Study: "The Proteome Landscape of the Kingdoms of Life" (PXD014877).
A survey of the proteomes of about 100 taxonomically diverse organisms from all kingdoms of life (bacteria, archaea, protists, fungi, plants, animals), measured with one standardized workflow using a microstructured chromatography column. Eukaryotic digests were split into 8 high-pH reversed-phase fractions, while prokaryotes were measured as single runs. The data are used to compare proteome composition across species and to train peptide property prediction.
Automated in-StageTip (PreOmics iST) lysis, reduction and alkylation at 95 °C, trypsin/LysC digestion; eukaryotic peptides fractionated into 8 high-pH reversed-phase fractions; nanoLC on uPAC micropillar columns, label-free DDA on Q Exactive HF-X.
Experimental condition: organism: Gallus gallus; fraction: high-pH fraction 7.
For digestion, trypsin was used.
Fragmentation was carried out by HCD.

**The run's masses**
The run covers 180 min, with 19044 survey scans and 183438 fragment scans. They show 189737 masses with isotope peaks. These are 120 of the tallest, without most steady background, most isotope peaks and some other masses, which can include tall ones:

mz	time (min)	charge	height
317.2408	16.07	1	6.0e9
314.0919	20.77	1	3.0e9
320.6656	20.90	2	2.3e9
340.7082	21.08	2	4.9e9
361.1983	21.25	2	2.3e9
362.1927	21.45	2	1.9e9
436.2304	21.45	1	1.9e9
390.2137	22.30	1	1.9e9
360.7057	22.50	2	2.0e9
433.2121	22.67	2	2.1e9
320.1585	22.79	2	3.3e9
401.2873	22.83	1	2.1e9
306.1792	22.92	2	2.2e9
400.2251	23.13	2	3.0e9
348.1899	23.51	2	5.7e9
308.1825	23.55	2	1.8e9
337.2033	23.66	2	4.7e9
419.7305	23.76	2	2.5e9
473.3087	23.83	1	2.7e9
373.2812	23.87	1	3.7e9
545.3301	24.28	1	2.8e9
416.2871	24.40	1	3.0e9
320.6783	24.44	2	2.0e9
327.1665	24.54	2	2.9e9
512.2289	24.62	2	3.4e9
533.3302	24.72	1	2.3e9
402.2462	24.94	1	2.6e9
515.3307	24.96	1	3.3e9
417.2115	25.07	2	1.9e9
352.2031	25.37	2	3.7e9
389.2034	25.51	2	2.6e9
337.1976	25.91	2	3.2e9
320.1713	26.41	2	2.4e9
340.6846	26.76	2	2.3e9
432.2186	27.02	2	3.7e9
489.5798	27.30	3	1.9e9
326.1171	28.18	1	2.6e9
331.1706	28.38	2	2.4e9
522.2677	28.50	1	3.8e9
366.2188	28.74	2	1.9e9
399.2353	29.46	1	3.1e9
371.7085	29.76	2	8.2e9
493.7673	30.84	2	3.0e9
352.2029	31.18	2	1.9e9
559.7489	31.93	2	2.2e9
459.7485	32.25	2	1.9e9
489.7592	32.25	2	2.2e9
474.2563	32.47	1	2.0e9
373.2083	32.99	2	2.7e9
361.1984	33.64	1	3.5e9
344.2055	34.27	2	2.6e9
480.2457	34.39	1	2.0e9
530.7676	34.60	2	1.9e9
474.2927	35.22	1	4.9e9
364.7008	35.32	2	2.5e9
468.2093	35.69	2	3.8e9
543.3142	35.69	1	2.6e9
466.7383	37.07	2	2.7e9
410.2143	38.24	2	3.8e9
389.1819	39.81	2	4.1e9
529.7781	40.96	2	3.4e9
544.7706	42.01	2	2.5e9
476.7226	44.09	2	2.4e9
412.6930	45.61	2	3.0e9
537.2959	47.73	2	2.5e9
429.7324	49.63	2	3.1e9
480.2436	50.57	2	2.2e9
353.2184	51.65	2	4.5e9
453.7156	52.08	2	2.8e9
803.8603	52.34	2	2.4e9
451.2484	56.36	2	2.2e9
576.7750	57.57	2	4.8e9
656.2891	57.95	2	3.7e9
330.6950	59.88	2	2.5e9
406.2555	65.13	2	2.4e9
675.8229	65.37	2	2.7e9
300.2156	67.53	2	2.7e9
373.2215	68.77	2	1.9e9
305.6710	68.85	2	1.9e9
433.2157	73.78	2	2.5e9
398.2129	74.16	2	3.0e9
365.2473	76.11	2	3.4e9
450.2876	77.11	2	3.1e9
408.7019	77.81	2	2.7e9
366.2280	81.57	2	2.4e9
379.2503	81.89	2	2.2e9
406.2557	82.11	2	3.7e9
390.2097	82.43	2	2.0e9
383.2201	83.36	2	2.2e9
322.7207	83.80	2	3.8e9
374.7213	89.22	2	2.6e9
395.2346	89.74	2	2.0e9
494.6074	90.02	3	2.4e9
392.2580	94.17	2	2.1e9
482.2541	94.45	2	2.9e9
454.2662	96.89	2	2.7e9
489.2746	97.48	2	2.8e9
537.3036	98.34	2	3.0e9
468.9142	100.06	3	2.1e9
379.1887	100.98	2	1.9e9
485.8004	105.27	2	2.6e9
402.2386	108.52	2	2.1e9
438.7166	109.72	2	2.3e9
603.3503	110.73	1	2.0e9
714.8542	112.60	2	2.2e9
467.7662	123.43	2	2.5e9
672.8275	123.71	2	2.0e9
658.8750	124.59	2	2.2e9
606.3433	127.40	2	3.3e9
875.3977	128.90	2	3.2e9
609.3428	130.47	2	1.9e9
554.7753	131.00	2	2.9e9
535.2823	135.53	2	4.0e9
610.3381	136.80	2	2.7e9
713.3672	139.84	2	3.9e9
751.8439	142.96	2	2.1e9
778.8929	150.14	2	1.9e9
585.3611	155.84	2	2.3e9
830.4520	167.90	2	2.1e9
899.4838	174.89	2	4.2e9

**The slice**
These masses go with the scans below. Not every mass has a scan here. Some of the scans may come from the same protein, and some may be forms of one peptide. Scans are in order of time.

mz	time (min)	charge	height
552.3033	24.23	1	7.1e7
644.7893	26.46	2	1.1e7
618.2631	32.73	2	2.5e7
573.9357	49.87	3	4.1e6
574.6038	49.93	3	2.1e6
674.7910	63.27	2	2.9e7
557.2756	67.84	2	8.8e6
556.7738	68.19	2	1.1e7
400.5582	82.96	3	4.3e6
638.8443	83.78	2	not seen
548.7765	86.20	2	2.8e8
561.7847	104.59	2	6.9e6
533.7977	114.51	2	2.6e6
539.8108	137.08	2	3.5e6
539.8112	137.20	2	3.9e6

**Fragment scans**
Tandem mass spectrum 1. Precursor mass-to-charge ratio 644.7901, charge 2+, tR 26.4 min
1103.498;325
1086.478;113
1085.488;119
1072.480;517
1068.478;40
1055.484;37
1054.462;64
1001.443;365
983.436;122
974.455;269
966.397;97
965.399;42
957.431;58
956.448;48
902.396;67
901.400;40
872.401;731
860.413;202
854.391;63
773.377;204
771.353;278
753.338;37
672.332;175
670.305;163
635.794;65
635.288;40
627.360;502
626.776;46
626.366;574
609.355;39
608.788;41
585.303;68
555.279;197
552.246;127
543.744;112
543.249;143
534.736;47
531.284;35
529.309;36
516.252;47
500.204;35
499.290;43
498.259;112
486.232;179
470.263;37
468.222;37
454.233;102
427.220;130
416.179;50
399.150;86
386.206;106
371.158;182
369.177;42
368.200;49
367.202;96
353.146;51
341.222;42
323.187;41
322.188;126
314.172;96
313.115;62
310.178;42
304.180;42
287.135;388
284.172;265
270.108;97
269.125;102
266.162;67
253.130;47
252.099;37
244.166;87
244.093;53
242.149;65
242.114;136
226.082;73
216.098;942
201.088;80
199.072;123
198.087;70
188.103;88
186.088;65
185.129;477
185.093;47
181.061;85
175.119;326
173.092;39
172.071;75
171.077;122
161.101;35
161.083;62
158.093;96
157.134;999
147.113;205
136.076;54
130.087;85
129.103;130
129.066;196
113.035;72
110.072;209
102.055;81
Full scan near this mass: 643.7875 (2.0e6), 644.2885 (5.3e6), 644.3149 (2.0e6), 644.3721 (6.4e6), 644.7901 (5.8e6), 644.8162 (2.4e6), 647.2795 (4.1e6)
Top candidate: TNAETTDTSGYK selected as M+1
Confidence in the match: 99%
Source protein: Wings apart-like protein homolog (WAPL, A0A8V0Y6K3)
Peak annotations:
imm(E)	102.055
y(1)-H2O	129.103
y(1)-NH3	130.087
imm(Y)	136.076
y(1)	147.113
a(2)	188.103
b(2)-H2O	198.087
b(2)-NH3	199.072
b(2)	216.098
b(3)-H2O	269.125
b(3)-NH3	270.108
b(3)	287.135
y(2)	310.178
y(3)	367.202
b(4)-NH3	399.150
b(4)	416.179
y(4)	454.233
b(5)-NH3	500.204
y(5)	555.279
prec-H2O(2+)	635.288
prec-H2O(2+) 13C	635.794
y(6)	670.305
y(7)-H2O	753.338
y(7)	771.353
y(8)-H2O	854.391
y(8)	872.401
y(9)-H2O	983.436
y(9)	1001.443
y(10)-H2O	1054.462
y(10)	1072.480

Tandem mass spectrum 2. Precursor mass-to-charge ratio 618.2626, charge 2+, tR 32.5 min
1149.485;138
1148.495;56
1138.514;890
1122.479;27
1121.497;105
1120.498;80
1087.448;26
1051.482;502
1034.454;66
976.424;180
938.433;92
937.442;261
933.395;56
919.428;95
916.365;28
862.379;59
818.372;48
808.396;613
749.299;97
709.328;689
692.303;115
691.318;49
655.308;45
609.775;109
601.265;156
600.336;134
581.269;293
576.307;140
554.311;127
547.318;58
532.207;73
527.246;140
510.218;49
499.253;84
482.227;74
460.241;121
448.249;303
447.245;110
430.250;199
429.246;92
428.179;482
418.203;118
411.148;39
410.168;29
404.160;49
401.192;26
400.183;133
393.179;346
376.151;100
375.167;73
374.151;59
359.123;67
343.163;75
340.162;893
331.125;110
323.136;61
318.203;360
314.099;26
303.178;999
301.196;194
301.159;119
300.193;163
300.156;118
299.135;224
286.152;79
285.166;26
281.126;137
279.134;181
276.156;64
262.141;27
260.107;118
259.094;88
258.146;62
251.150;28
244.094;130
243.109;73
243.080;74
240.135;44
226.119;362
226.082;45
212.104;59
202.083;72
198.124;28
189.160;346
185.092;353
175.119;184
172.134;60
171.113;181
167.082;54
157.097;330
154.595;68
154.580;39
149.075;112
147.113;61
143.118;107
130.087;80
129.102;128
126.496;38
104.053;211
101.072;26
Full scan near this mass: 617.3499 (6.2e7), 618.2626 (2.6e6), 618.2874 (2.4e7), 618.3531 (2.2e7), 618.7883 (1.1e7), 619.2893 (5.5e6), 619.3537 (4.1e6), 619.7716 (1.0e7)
Top candidate: MQNLNEDDEK
Confidence in the match: 90%
Source protein: Wings apart-like protein homolog (WAPL, A0A8V0Y6K3)
Peak annotations:
imm(Q)	101.072
imm(M)	104.053
y(1)-H2O	129.102
y(1)-NH3	130.087
y(1)	147.113
b(2)-NH3	243.080
y(2)-H2O	258.146
b(2)	260.107
y(2)	276.156
b(3)	374.151
y(6)	749.299
y(7)	862.379
y(8)	976.424
y(9)-NH3	1087.448

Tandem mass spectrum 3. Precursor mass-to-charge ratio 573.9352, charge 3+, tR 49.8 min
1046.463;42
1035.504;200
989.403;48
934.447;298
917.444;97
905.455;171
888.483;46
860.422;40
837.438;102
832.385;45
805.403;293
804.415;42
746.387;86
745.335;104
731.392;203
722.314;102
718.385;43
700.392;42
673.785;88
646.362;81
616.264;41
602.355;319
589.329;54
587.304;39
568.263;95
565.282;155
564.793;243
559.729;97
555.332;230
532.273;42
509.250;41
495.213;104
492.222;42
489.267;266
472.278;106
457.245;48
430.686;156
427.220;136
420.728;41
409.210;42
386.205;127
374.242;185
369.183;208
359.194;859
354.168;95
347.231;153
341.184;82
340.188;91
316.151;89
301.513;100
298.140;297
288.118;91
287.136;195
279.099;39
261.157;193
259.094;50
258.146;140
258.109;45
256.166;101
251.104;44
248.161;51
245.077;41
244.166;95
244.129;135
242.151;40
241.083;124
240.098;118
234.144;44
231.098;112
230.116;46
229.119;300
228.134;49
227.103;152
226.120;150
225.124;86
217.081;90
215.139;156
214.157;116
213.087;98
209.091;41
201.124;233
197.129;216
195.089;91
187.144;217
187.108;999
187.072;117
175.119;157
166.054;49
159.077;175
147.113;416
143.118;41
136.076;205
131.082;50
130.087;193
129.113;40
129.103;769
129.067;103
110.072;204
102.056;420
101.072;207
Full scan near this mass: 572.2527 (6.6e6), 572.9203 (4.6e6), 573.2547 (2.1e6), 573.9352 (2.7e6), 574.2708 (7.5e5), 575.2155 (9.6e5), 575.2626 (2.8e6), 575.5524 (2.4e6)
Top candidate: DKKEEDDEELDLNK
Confidence in the match: 99%
Source protein: Wings apart-like protein homolog (WAPL, A0A8V0Y6K3)
Peak annotations:
imm(E)	102.056
y(1)-H2O	129.103
y(1)-NH3	130.087
y(2)(2+)	131.082
y(1)	147.113
b(2)-H2O	226.120
b(2)-NH3	227.103
b(2)	244.129
y(2)	261.157
y(3)	374.242
b(7)(2+)	430.686
y(4)	489.267
b(8)(2+)	495.213
b(9)(2+)	559.729
prec-NH3(3+)	568.263
y(5)	602.355
b(10)(2+)	616.264
b(11)(2+)	673.785
y(6)	731.392
b(6)	745.335
y(7)	860.422
b(8)	989.403

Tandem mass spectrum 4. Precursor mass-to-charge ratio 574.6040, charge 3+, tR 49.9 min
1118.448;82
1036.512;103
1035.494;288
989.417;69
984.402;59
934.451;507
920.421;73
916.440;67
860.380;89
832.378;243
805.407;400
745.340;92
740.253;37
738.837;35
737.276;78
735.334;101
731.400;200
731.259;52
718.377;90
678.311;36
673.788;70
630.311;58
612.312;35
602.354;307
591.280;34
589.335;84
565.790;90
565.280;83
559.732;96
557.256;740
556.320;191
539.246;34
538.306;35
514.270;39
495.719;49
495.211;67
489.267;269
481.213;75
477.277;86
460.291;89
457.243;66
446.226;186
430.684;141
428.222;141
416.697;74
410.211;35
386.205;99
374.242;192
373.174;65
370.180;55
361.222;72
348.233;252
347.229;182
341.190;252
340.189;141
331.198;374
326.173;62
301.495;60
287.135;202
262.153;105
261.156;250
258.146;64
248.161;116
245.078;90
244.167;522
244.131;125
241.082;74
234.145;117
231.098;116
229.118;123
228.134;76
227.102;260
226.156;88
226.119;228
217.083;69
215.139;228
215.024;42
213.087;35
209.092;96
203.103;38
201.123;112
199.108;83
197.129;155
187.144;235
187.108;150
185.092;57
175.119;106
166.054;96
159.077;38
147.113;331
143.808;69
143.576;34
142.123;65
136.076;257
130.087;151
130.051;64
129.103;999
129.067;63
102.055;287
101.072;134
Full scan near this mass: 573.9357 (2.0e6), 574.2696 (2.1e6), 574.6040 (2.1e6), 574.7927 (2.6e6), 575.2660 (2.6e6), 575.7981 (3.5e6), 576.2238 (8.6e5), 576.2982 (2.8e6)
Top candidate: DKKEEDDEELDLNK selected as M+2
Confidence in the match: 99%
Source protein: Wings apart-like protein homolog (WAPL, A0A8V0Y6K3)
Peak annotations:
imm(E)	102.055
y(1)-H2O	129.103
y(1)-NH3	130.087
y(1)	147.113
b(2)-H2O	226.119
b(2)-NH3	227.102
b(2)	244.131
y(2)	261.156
b(6)(2+)	373.174
y(3)	374.242
b(7)(2+)	430.684
y(4)	489.267
b(8)(2+)	495.211
b(9)(2+)	559.732
y(5)	602.354
b(5)-H2O	612.312
b(5)	630.311
b(11)(2+)	673.788
y(6)	731.400
y(12)(2+)	738.837
b(6)	745.340
a(7)	832.378
b(7)	860.380
b(8)	989.417
b(9)	1118.448

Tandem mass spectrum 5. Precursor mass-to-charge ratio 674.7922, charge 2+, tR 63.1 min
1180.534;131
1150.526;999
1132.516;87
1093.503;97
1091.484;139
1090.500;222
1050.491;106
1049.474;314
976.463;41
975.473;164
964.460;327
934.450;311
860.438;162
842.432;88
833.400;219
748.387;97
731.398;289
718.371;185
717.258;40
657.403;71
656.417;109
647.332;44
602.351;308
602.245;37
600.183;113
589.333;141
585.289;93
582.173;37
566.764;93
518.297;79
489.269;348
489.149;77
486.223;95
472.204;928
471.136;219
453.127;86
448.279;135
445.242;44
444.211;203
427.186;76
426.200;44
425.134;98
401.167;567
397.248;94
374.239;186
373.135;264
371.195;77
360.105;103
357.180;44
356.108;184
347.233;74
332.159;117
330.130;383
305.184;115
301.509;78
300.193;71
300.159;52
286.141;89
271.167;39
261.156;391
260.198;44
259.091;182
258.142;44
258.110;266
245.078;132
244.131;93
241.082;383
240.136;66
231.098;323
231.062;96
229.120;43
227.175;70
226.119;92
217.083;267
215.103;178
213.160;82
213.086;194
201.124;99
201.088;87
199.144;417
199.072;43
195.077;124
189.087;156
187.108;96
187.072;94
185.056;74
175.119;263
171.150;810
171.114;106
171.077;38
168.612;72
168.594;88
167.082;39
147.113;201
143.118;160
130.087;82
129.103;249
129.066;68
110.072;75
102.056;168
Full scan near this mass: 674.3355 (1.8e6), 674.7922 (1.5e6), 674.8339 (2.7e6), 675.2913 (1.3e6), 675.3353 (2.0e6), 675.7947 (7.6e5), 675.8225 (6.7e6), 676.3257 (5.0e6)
Compared with scan 3, this peptide measures about 371.21 Da lighter. Recurring here: that scan's y(1), y(2), y(3), y(4), y(5), y(6) and y(7).
Top candidate: EEDDEELDLNK
Confidence in the match: 95%
Source protein: Wings apart-like protein homolog (WAPL, A0A8V0Y6K3)
Peak annotations:
a(1)	102.056
y(1)-H2O	129.103
y(1)-NH3	130.087
y(1)	147.113
a(2)	231.098
b(2)-H2O	241.082
y(2)-NH3	244.131
b(2)	259.091
y(2)	261.156
b(3)-H2O	356.108
internal-EDD	360.105
y(3)	374.239
b(4)-H2O	471.136
b(4)	489.149
y(4)	489.269
b(5)-H2O	600.183
y(5)	602.351
y(6)	731.398
y(7)-H2O	842.432
y(7)	860.438
y(8)	975.473
y(9)	1090.500

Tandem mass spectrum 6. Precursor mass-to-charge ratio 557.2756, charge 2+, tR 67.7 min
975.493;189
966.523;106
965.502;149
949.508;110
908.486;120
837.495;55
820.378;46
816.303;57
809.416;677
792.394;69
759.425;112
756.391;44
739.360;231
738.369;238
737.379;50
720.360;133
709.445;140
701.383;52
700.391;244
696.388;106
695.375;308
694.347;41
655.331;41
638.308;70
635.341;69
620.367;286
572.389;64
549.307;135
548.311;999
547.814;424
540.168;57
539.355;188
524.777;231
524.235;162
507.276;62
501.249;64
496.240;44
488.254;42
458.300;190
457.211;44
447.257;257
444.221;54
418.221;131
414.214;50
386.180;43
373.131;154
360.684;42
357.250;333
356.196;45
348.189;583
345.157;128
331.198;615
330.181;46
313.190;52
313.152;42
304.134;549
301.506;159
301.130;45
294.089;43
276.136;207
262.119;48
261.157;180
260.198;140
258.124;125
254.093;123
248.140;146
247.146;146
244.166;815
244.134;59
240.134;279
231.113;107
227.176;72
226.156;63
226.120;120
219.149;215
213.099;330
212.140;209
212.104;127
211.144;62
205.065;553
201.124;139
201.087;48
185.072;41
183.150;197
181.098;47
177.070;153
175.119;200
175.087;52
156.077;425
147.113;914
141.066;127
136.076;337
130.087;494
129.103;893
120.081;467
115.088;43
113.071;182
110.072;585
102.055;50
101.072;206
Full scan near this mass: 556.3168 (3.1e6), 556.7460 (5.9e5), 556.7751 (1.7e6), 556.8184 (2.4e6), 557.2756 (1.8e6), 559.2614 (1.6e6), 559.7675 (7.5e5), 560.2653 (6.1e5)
Top candidate: M[Oxidation]GVNFTVSNK selected as M+1
Confidence in the match: 99%
Source protein: Pyrroline-5-carboxylate reductase (PYCR1, A0A1D5PKK0)
Peak annotations:
imm(F)	120.081
y(1)-H2O	129.103
y(1)-NH3	130.087
b(2)-CH4SO	141.066
y(1)	147.113
a(2)	177.070
b(2)	205.065
b(3)-CH4SO	240.134
y(2)	261.157
a(3)	276.136
b(3)	304.134
y(3)-H2O	330.181
y(3)	348.189
y(4)	447.257
b(5)-CH4SO	501.249
prec-CH4SO(2+)	524.777
y(5)	548.311
y(6)	695.375
y(7)-NH3	792.394
y(7)	809.416
y(8)	908.486
y(9)	965.502

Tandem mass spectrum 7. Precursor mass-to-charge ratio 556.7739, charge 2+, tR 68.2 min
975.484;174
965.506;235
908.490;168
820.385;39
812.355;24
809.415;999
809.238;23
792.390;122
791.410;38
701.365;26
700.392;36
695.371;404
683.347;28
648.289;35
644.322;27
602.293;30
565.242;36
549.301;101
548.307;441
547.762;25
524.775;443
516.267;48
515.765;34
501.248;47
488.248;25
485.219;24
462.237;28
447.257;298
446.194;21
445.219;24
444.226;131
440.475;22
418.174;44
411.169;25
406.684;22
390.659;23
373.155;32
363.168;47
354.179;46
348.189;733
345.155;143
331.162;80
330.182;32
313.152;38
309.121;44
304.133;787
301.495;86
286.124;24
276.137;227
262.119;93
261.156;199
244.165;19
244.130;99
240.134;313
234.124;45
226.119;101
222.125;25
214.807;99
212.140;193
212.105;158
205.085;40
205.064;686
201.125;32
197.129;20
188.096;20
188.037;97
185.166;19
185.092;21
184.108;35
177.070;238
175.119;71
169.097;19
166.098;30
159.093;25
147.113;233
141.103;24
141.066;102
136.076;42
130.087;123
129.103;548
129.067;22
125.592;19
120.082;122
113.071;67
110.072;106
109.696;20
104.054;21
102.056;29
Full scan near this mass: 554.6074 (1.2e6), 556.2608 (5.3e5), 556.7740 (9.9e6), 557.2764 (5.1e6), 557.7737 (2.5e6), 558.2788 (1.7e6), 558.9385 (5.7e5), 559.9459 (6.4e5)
Top candidate: M[Oxidation]GVNFTVSNK
Confidence in the match: 99%
Source protein: Pyrroline-5-carboxylate reductase (PYCR1, A0A1D5PKK0)
Peak annotations:
imm(M)	104.054
imm(F)	120.082
y(1)-H2O	129.103
y(1)-NH3	130.087
b(2)-CH4SO	141.066
y(1)	147.113
a(2)	177.070
internal-TV	201.125
b(2)	205.064
internal-NF-CO	234.124
b(3)-CH4SO	240.134
y(2)-NH3	244.130
y(2)	261.156
internal-NF	262.119
a(3)	276.137
b(3)-H2O	286.124
b(3)	304.133
y(3)-H2O	330.182
y(3)-NH3	331.162
internal-NFT-H2O	345.155
y(3)	348.189
b(4)-CH4SO	354.179
internal-NFT	363.168
b(4)	418.174
y(4)	447.257
internal-VNFT	462.237
b(5)-CH4SO	501.248
prec-CH4SO(2+)	524.775
y(5)	548.307
b(5)	565.242
b(6)-CH4SO	602.293
y(6)	695.371
b(7)-CH4SO	701.365
y(7)-H2O	791.410
y(7)-NH3	792.390
y(7)	809.415
y(8)	908.490
y(9)	965.506

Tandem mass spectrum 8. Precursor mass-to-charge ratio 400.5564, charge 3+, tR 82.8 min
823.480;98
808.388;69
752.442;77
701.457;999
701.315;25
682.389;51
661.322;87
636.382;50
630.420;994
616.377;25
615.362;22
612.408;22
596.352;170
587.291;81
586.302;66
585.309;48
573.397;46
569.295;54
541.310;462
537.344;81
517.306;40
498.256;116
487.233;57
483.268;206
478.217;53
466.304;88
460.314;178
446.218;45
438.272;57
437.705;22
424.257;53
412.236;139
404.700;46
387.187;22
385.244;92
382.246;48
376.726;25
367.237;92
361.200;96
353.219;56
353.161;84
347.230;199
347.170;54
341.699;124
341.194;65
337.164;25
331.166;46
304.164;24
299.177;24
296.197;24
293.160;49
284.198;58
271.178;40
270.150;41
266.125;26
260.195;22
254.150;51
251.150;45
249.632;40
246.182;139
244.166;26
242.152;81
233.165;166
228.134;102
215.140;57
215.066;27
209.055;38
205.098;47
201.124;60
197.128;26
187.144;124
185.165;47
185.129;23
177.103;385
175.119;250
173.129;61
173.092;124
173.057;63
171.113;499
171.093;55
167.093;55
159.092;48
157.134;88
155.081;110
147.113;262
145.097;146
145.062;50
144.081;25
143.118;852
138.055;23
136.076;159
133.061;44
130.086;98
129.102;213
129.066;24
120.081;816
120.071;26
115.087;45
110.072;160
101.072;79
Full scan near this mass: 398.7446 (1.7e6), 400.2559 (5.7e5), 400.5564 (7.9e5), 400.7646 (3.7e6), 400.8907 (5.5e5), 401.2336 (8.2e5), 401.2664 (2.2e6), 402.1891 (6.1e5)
Top candidate: GFTAAGVLAAH[Carbamidomethyl]K
Confidence in the match: 75%
Competing matches: something unlisted (confidence 25%)
Source protein: Pyrroline-5-carboxylate reductase (PYCR1, A0A1D5PKK0), if the peptide is right
Peak annotations:
imm(H)	110.072
imm(F)	120.081
y(1)-H2O	129.102
y(1)-NH3	130.086
y(1)	147.113
a(2)	177.103
b(2)	205.098
internal-AGV	228.134
internal-VLA	284.198
internal-AAH[Carbamidomethyl]	337.164
y(2)	341.194
y(7)(2+)	376.726
y(4)	483.268
b(6)-H2O	487.233
b(7)-H2O	586.302
y(5)	596.352
y(7)	752.442
y(8)	823.480

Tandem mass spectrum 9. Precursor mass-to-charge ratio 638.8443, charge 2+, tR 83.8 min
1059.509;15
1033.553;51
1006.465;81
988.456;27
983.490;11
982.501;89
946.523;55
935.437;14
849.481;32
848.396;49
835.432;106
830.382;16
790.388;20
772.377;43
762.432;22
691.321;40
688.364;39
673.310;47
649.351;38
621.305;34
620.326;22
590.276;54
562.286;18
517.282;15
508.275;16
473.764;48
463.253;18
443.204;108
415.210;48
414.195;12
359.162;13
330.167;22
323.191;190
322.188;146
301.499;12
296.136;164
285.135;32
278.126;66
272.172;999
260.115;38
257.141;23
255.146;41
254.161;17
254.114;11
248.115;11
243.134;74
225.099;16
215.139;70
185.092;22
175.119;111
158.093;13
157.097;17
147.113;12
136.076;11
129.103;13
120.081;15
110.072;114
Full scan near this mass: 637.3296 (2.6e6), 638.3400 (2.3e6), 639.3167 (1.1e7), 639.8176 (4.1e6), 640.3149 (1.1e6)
Top candidate: LESPSLSVASASK selected as M+1
Confidence in the match: 90%
Source protein: Pyrroline-5-carboxylate reductase (PYCR1, A0A1D5PKK0)
Peak annotations:
y(1)-H2O	129.103
y(1)	147.113
a(2)	215.139
b(2)	243.134
b(3)	330.167
y(5)	463.253
y(10)(2+)	473.764
y(11)-H2O(2+)	508.275
y(11)(2+)	517.282
y(7)	649.351
y(8)	762.432
y(10)	946.523
y(11)	1033.553

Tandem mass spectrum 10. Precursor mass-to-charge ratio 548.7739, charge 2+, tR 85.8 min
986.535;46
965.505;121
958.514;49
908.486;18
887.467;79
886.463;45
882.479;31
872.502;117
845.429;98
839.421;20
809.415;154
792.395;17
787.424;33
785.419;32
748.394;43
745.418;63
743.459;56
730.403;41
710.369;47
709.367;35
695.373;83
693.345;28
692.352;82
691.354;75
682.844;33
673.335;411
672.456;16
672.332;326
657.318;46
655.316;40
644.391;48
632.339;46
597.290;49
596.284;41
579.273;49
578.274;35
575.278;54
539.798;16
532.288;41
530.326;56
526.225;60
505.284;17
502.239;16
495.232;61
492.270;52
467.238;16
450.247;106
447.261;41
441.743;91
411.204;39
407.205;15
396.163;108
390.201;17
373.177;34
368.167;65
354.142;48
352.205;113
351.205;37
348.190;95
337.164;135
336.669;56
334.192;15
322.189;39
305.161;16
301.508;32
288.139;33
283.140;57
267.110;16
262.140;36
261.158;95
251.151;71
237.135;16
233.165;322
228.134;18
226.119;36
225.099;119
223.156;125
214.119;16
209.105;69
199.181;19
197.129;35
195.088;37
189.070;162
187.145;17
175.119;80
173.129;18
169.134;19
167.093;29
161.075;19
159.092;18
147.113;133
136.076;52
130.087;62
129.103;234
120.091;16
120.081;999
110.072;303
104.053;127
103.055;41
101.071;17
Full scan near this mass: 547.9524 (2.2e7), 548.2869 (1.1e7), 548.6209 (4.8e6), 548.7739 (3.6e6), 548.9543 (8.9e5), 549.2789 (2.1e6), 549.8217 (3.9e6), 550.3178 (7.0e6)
Compared with scan 7, the neutral mass is about 16.00 Da lighter. Recurring here: scan 7's y(1), y(2), y(3), y(4), y(6), y(7), y(8) and y(9). Shifted by that mass: scan 7's b(2) to 189.070, b(3) to 288.139.
Top candidate: MGVNFTVSNK
Confidence in the match: 99%
Source protein: Pyrroline-5-carboxylate reductase (PYCR1, A0A1D5PKK0)
Peak annotations:
imm(M)	104.053
imm(F)	120.081
y(1)-H2O	129.103
y(1)-NH3	130.087
y(1)	147.113
a(2)	161.075
b(2)	189.070
y(2)	261.158
b(3)	288.139
y(3)	348.190
y(4)	447.261
y(6)	695.373
y(7)-NH3	792.395
y(7)	809.415
y(8)	908.486
y(9)	965.505

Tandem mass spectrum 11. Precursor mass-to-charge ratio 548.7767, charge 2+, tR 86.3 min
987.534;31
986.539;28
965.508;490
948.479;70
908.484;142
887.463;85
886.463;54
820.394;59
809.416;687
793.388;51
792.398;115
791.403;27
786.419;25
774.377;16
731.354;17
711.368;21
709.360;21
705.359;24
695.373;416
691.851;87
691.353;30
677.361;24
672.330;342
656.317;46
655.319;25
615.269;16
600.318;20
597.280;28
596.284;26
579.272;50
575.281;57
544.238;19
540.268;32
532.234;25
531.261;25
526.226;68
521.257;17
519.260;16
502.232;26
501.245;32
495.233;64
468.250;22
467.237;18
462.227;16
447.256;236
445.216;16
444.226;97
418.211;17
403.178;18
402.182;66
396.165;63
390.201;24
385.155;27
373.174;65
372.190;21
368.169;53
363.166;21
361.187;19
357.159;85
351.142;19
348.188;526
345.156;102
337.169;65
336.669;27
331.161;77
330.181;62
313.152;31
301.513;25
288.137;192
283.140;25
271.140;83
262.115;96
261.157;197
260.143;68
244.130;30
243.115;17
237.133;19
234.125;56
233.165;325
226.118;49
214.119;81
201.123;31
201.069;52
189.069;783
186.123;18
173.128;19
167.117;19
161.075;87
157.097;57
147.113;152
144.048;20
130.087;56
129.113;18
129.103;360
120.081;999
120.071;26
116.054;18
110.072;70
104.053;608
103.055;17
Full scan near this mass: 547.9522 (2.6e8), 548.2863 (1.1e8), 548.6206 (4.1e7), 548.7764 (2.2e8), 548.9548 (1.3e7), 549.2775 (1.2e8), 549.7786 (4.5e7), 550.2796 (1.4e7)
The same precursor as scan 10. Recurring here: scan 10's y(1), y(2), y(3), y(4), y(6), y(7), y(8) and y(9).
Top candidate: MGVNFTVSNK
Confidence in the match: 99%
Source protein: Pyrroline-5-carboxylate reductase (PYCR1, A0A1D5PKK0)
Peak annotations:
imm(M)	104.053
imm(F)	120.081
y(1)-H2O	129.103
y(1)-NH3	130.087
y(1)	147.113
internal-GV	157.097
a(2)	161.075
internal-TV-CO	173.128
internal-VN-CO	186.123
b(2)	189.069
internal-TV	201.123
internal-VN	214.119
y(2)-NH3	244.130
a(3)	260.143
y(2)	261.157
internal-GVN	271.140
b(3)	288.137
y(3)-H2O	330.181
y(3)-NH3	331.161
internal-NFT-H2O	345.156
y(3)	348.188
internal-VNF	361.187
internal-NFT	363.166
b(4)-NH3	385.155
b(4)	402.182
internal-GVNF	418.211
y(4)	447.256
prec-NH3(2+)	540.268
y(6)-H2O	677.361
y(6)	695.373
b(7)-H2O	731.354
y(7)-H2O	791.403
y(7)	809.416
y(8)	908.484
y(9)-NH3	948.479
y(9)	965.508

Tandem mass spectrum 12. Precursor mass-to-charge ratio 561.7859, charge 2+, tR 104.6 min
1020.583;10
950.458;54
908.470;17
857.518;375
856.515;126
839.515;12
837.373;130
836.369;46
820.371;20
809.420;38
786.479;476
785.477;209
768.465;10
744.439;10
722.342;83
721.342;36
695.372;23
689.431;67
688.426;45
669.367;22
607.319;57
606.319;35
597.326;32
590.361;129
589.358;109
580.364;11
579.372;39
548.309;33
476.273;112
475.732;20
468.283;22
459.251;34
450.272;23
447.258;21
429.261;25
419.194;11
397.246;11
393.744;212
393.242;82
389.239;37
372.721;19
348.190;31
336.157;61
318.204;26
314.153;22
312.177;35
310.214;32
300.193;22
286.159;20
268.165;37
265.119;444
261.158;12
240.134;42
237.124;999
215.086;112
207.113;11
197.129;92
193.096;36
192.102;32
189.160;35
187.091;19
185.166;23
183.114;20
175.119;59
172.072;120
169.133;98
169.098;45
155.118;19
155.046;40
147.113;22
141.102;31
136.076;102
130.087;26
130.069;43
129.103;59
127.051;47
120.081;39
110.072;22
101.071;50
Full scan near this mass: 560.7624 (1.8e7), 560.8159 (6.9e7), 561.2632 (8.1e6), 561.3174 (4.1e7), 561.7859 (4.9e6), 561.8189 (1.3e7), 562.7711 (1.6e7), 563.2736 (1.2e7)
Top candidate: [Delta:H(2)C(2)]-MGVNFTVSNK
Confidence in the match: 40%
Competing matches: something unlisted (confidence 60%)
Source protein: Pyrroline-5-carboxylate reductase (PYCR1, A0A1D5PKK0), if the peptide is right
Peak annotations:
imm(F)	120.081
y(1)-H2O	129.103
a(1)	130.069
y(1)-NH3	130.087
y(1)	147.113
a(2)	187.091
b(2)	215.086
y(2)	261.158
a(3)	286.159
b(3)	314.153
y(3)	348.190
y(4)	447.258
y(5)	548.309
y(6)	695.372
y(7)	809.420

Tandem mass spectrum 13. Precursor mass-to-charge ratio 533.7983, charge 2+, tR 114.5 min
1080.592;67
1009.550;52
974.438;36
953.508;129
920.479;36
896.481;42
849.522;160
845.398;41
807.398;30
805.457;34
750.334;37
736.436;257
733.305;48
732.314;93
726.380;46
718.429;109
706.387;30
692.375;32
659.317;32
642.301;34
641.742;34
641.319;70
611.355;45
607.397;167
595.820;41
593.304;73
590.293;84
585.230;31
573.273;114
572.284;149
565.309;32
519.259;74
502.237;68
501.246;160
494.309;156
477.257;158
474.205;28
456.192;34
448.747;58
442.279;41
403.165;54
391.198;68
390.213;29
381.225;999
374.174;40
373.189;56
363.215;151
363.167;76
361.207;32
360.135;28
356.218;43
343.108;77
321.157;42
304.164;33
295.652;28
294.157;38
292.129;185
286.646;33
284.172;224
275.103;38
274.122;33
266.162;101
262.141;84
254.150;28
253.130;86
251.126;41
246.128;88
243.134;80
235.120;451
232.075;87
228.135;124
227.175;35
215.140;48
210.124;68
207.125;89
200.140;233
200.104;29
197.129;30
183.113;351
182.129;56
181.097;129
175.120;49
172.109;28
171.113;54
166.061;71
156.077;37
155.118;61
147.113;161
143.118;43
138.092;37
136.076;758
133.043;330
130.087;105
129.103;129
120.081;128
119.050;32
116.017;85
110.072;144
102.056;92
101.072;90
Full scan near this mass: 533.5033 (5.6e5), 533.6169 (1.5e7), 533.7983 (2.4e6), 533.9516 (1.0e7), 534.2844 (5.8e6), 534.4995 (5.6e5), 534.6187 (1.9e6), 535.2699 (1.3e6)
Top candidate: LGGLDHIVDK
Confidence in the match: 99%
Source protein: Wings apart-like protein homolog (WAPL, A0A8V0Y6K3)
Peak annotations:
imm(H)	110.072
y(1)-H2O	129.103
y(1)-NH3	130.087
a(2)	143.118
y(1)	147.113
b(2)	171.113
a(3)	200.140
b(3)-H2O	210.124
b(3)	228.135
y(2)	262.141
y(3)	361.207
y(8)(2+)	448.747
y(9)(2+)	477.257
a(6)	565.309
b(6)	593.304
y(5)	611.355
b(7)	706.387
y(6)	726.380
b(8)	805.457
y(8)	896.481
b(9)	920.479
y(9)	953.508

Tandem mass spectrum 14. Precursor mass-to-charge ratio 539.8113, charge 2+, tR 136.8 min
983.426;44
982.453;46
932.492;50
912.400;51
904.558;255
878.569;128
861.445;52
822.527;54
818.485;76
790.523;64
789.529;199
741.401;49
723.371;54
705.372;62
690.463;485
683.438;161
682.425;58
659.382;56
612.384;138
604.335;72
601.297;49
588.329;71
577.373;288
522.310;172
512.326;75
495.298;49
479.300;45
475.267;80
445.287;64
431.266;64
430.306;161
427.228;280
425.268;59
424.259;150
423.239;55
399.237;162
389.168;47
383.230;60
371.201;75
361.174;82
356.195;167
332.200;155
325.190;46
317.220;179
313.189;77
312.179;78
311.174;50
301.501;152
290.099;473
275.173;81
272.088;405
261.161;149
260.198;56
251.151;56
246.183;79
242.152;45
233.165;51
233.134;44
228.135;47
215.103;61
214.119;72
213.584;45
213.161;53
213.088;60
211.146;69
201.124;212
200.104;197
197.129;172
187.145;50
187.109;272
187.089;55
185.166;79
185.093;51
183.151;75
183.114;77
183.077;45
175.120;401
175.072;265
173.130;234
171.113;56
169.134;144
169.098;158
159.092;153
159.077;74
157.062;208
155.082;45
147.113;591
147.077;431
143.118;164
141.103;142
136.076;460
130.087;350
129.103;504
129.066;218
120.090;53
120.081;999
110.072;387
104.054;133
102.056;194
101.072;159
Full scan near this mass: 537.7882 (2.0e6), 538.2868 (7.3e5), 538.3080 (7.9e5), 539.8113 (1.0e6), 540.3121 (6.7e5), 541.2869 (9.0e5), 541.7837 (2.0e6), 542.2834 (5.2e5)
Top candidate: SSDVLFLAVK
Confidence in the match: 99%
Source protein: Pyrroline-5-carboxylate reductase (PYCR1, A0A1D5PKK0)
Peak annotations:
imm(F)	120.081
y(1)-H2O	129.103
y(1)-NH3	130.087
a(2)	147.077
y(1)	147.113
b(2)-H2O	157.062
b(2)	175.072
y(2)	246.183
b(3)-H2O	272.088
b(3)	290.099
y(3)	317.220
internal-FLA	332.200
a(4)	361.174
b(4)	389.168
y(4)	430.306
internal-FLAV	431.266
internal-LFLA	445.287
y(5)	577.373
y(6)	690.463
y(7)	789.529
y(8)	904.558

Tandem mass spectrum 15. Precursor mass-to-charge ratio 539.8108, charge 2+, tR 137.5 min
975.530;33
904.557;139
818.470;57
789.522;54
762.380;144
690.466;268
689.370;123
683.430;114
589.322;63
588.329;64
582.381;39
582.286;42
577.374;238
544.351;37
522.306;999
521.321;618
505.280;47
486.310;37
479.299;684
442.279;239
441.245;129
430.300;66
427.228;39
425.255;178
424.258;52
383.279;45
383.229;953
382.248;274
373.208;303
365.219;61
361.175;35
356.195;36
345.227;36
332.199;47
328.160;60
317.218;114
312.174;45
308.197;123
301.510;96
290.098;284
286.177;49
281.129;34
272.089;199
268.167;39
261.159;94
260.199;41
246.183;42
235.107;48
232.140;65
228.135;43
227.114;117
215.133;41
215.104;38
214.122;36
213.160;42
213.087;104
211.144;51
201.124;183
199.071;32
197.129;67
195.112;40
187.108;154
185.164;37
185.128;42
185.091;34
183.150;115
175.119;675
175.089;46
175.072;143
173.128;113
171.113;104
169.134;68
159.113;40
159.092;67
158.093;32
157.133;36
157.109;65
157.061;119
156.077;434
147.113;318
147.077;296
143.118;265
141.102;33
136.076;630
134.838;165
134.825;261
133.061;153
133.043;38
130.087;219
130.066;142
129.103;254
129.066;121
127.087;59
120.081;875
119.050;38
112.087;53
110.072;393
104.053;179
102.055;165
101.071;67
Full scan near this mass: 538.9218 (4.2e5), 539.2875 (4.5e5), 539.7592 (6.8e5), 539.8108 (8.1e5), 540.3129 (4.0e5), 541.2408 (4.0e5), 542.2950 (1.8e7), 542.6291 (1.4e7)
Same precursor as scan 14. The peaks in common include scan 14's y(1), y(2), y(3), y(4), y(5), y(6), y(7) and y(8).
Top candidate: SSDVLFLAVK
Confidence in the match: 99%
Source protein: Pyrroline-5-carboxylate reductase (PYCR1, A0A1D5PKK0)
Peak annotations:
imm(F)	120.081
y(1)-H2O	129.103
y(1)-NH3	130.087
a(2)	147.077
y(1)	147.113
b(2)-H2O	157.061
b(2)	175.072
y(2)	246.183
b(3)-H2O	272.089
b(3)	290.098
y(3)	317.218
internal-FLA	332.199
y(4)	430.300
y(5)	577.374
y(6)	690.466
y(7)	789.522
y(8)	904.557

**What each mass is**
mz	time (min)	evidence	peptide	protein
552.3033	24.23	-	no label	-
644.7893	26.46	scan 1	TNAETTDTSGYK selected as M+1	WAPL
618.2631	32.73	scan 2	MQNLNEDDEK	WAPL
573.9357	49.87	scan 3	DKKEEDDEELDLNK	WAPL
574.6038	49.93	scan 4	DKKEEDDEELDLNK selected as M+2	WAPL
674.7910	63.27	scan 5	EEDDEELDLNK	WAPL
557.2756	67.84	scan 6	M[Oxidation]GVNFTVSNK selected as M+1	PYCR1
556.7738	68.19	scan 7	M[Oxidation]GVNFTVSNK	PYCR1
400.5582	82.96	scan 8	GFTAAGVLAAH[Carbamidomethyl]K (uncertain)	PYCR1, if the peptide is right
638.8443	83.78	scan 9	LESPSLSVASASK selected as M+1	PYCR1
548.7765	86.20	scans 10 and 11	MGVNFTVSNK	PYCR1
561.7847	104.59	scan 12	[Delta:H(2)C(2)]-MGVNFTVSNK (only a guess)	PYCR1, if the peptide is right
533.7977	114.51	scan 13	LGGLDHIVDK	WAPL
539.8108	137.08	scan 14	SSDVLFLAVK	PYCR1
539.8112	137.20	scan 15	SSDVLFLAVK	PYCR1

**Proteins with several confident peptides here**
- Scans 1, 2, 3, 4, 5 and 13: 5 peptides of Wings apart-like protein homolog (WAPL, A0A8V0Y6K3). These scans cover residues 221-230, 245-256, 878-887 and 1153-1166 of its 1249 residues.
- Scans 6, 7, 9, 10, 11, 14 and 15: 3 peptides of Pyrroline-5-carboxylate reductase (PYCR1, A0A1D5PKK0). These scans cover residues 48-57, 62-71 and 292-304 of its 318 residues. Scans 8 and 12 may belong here too.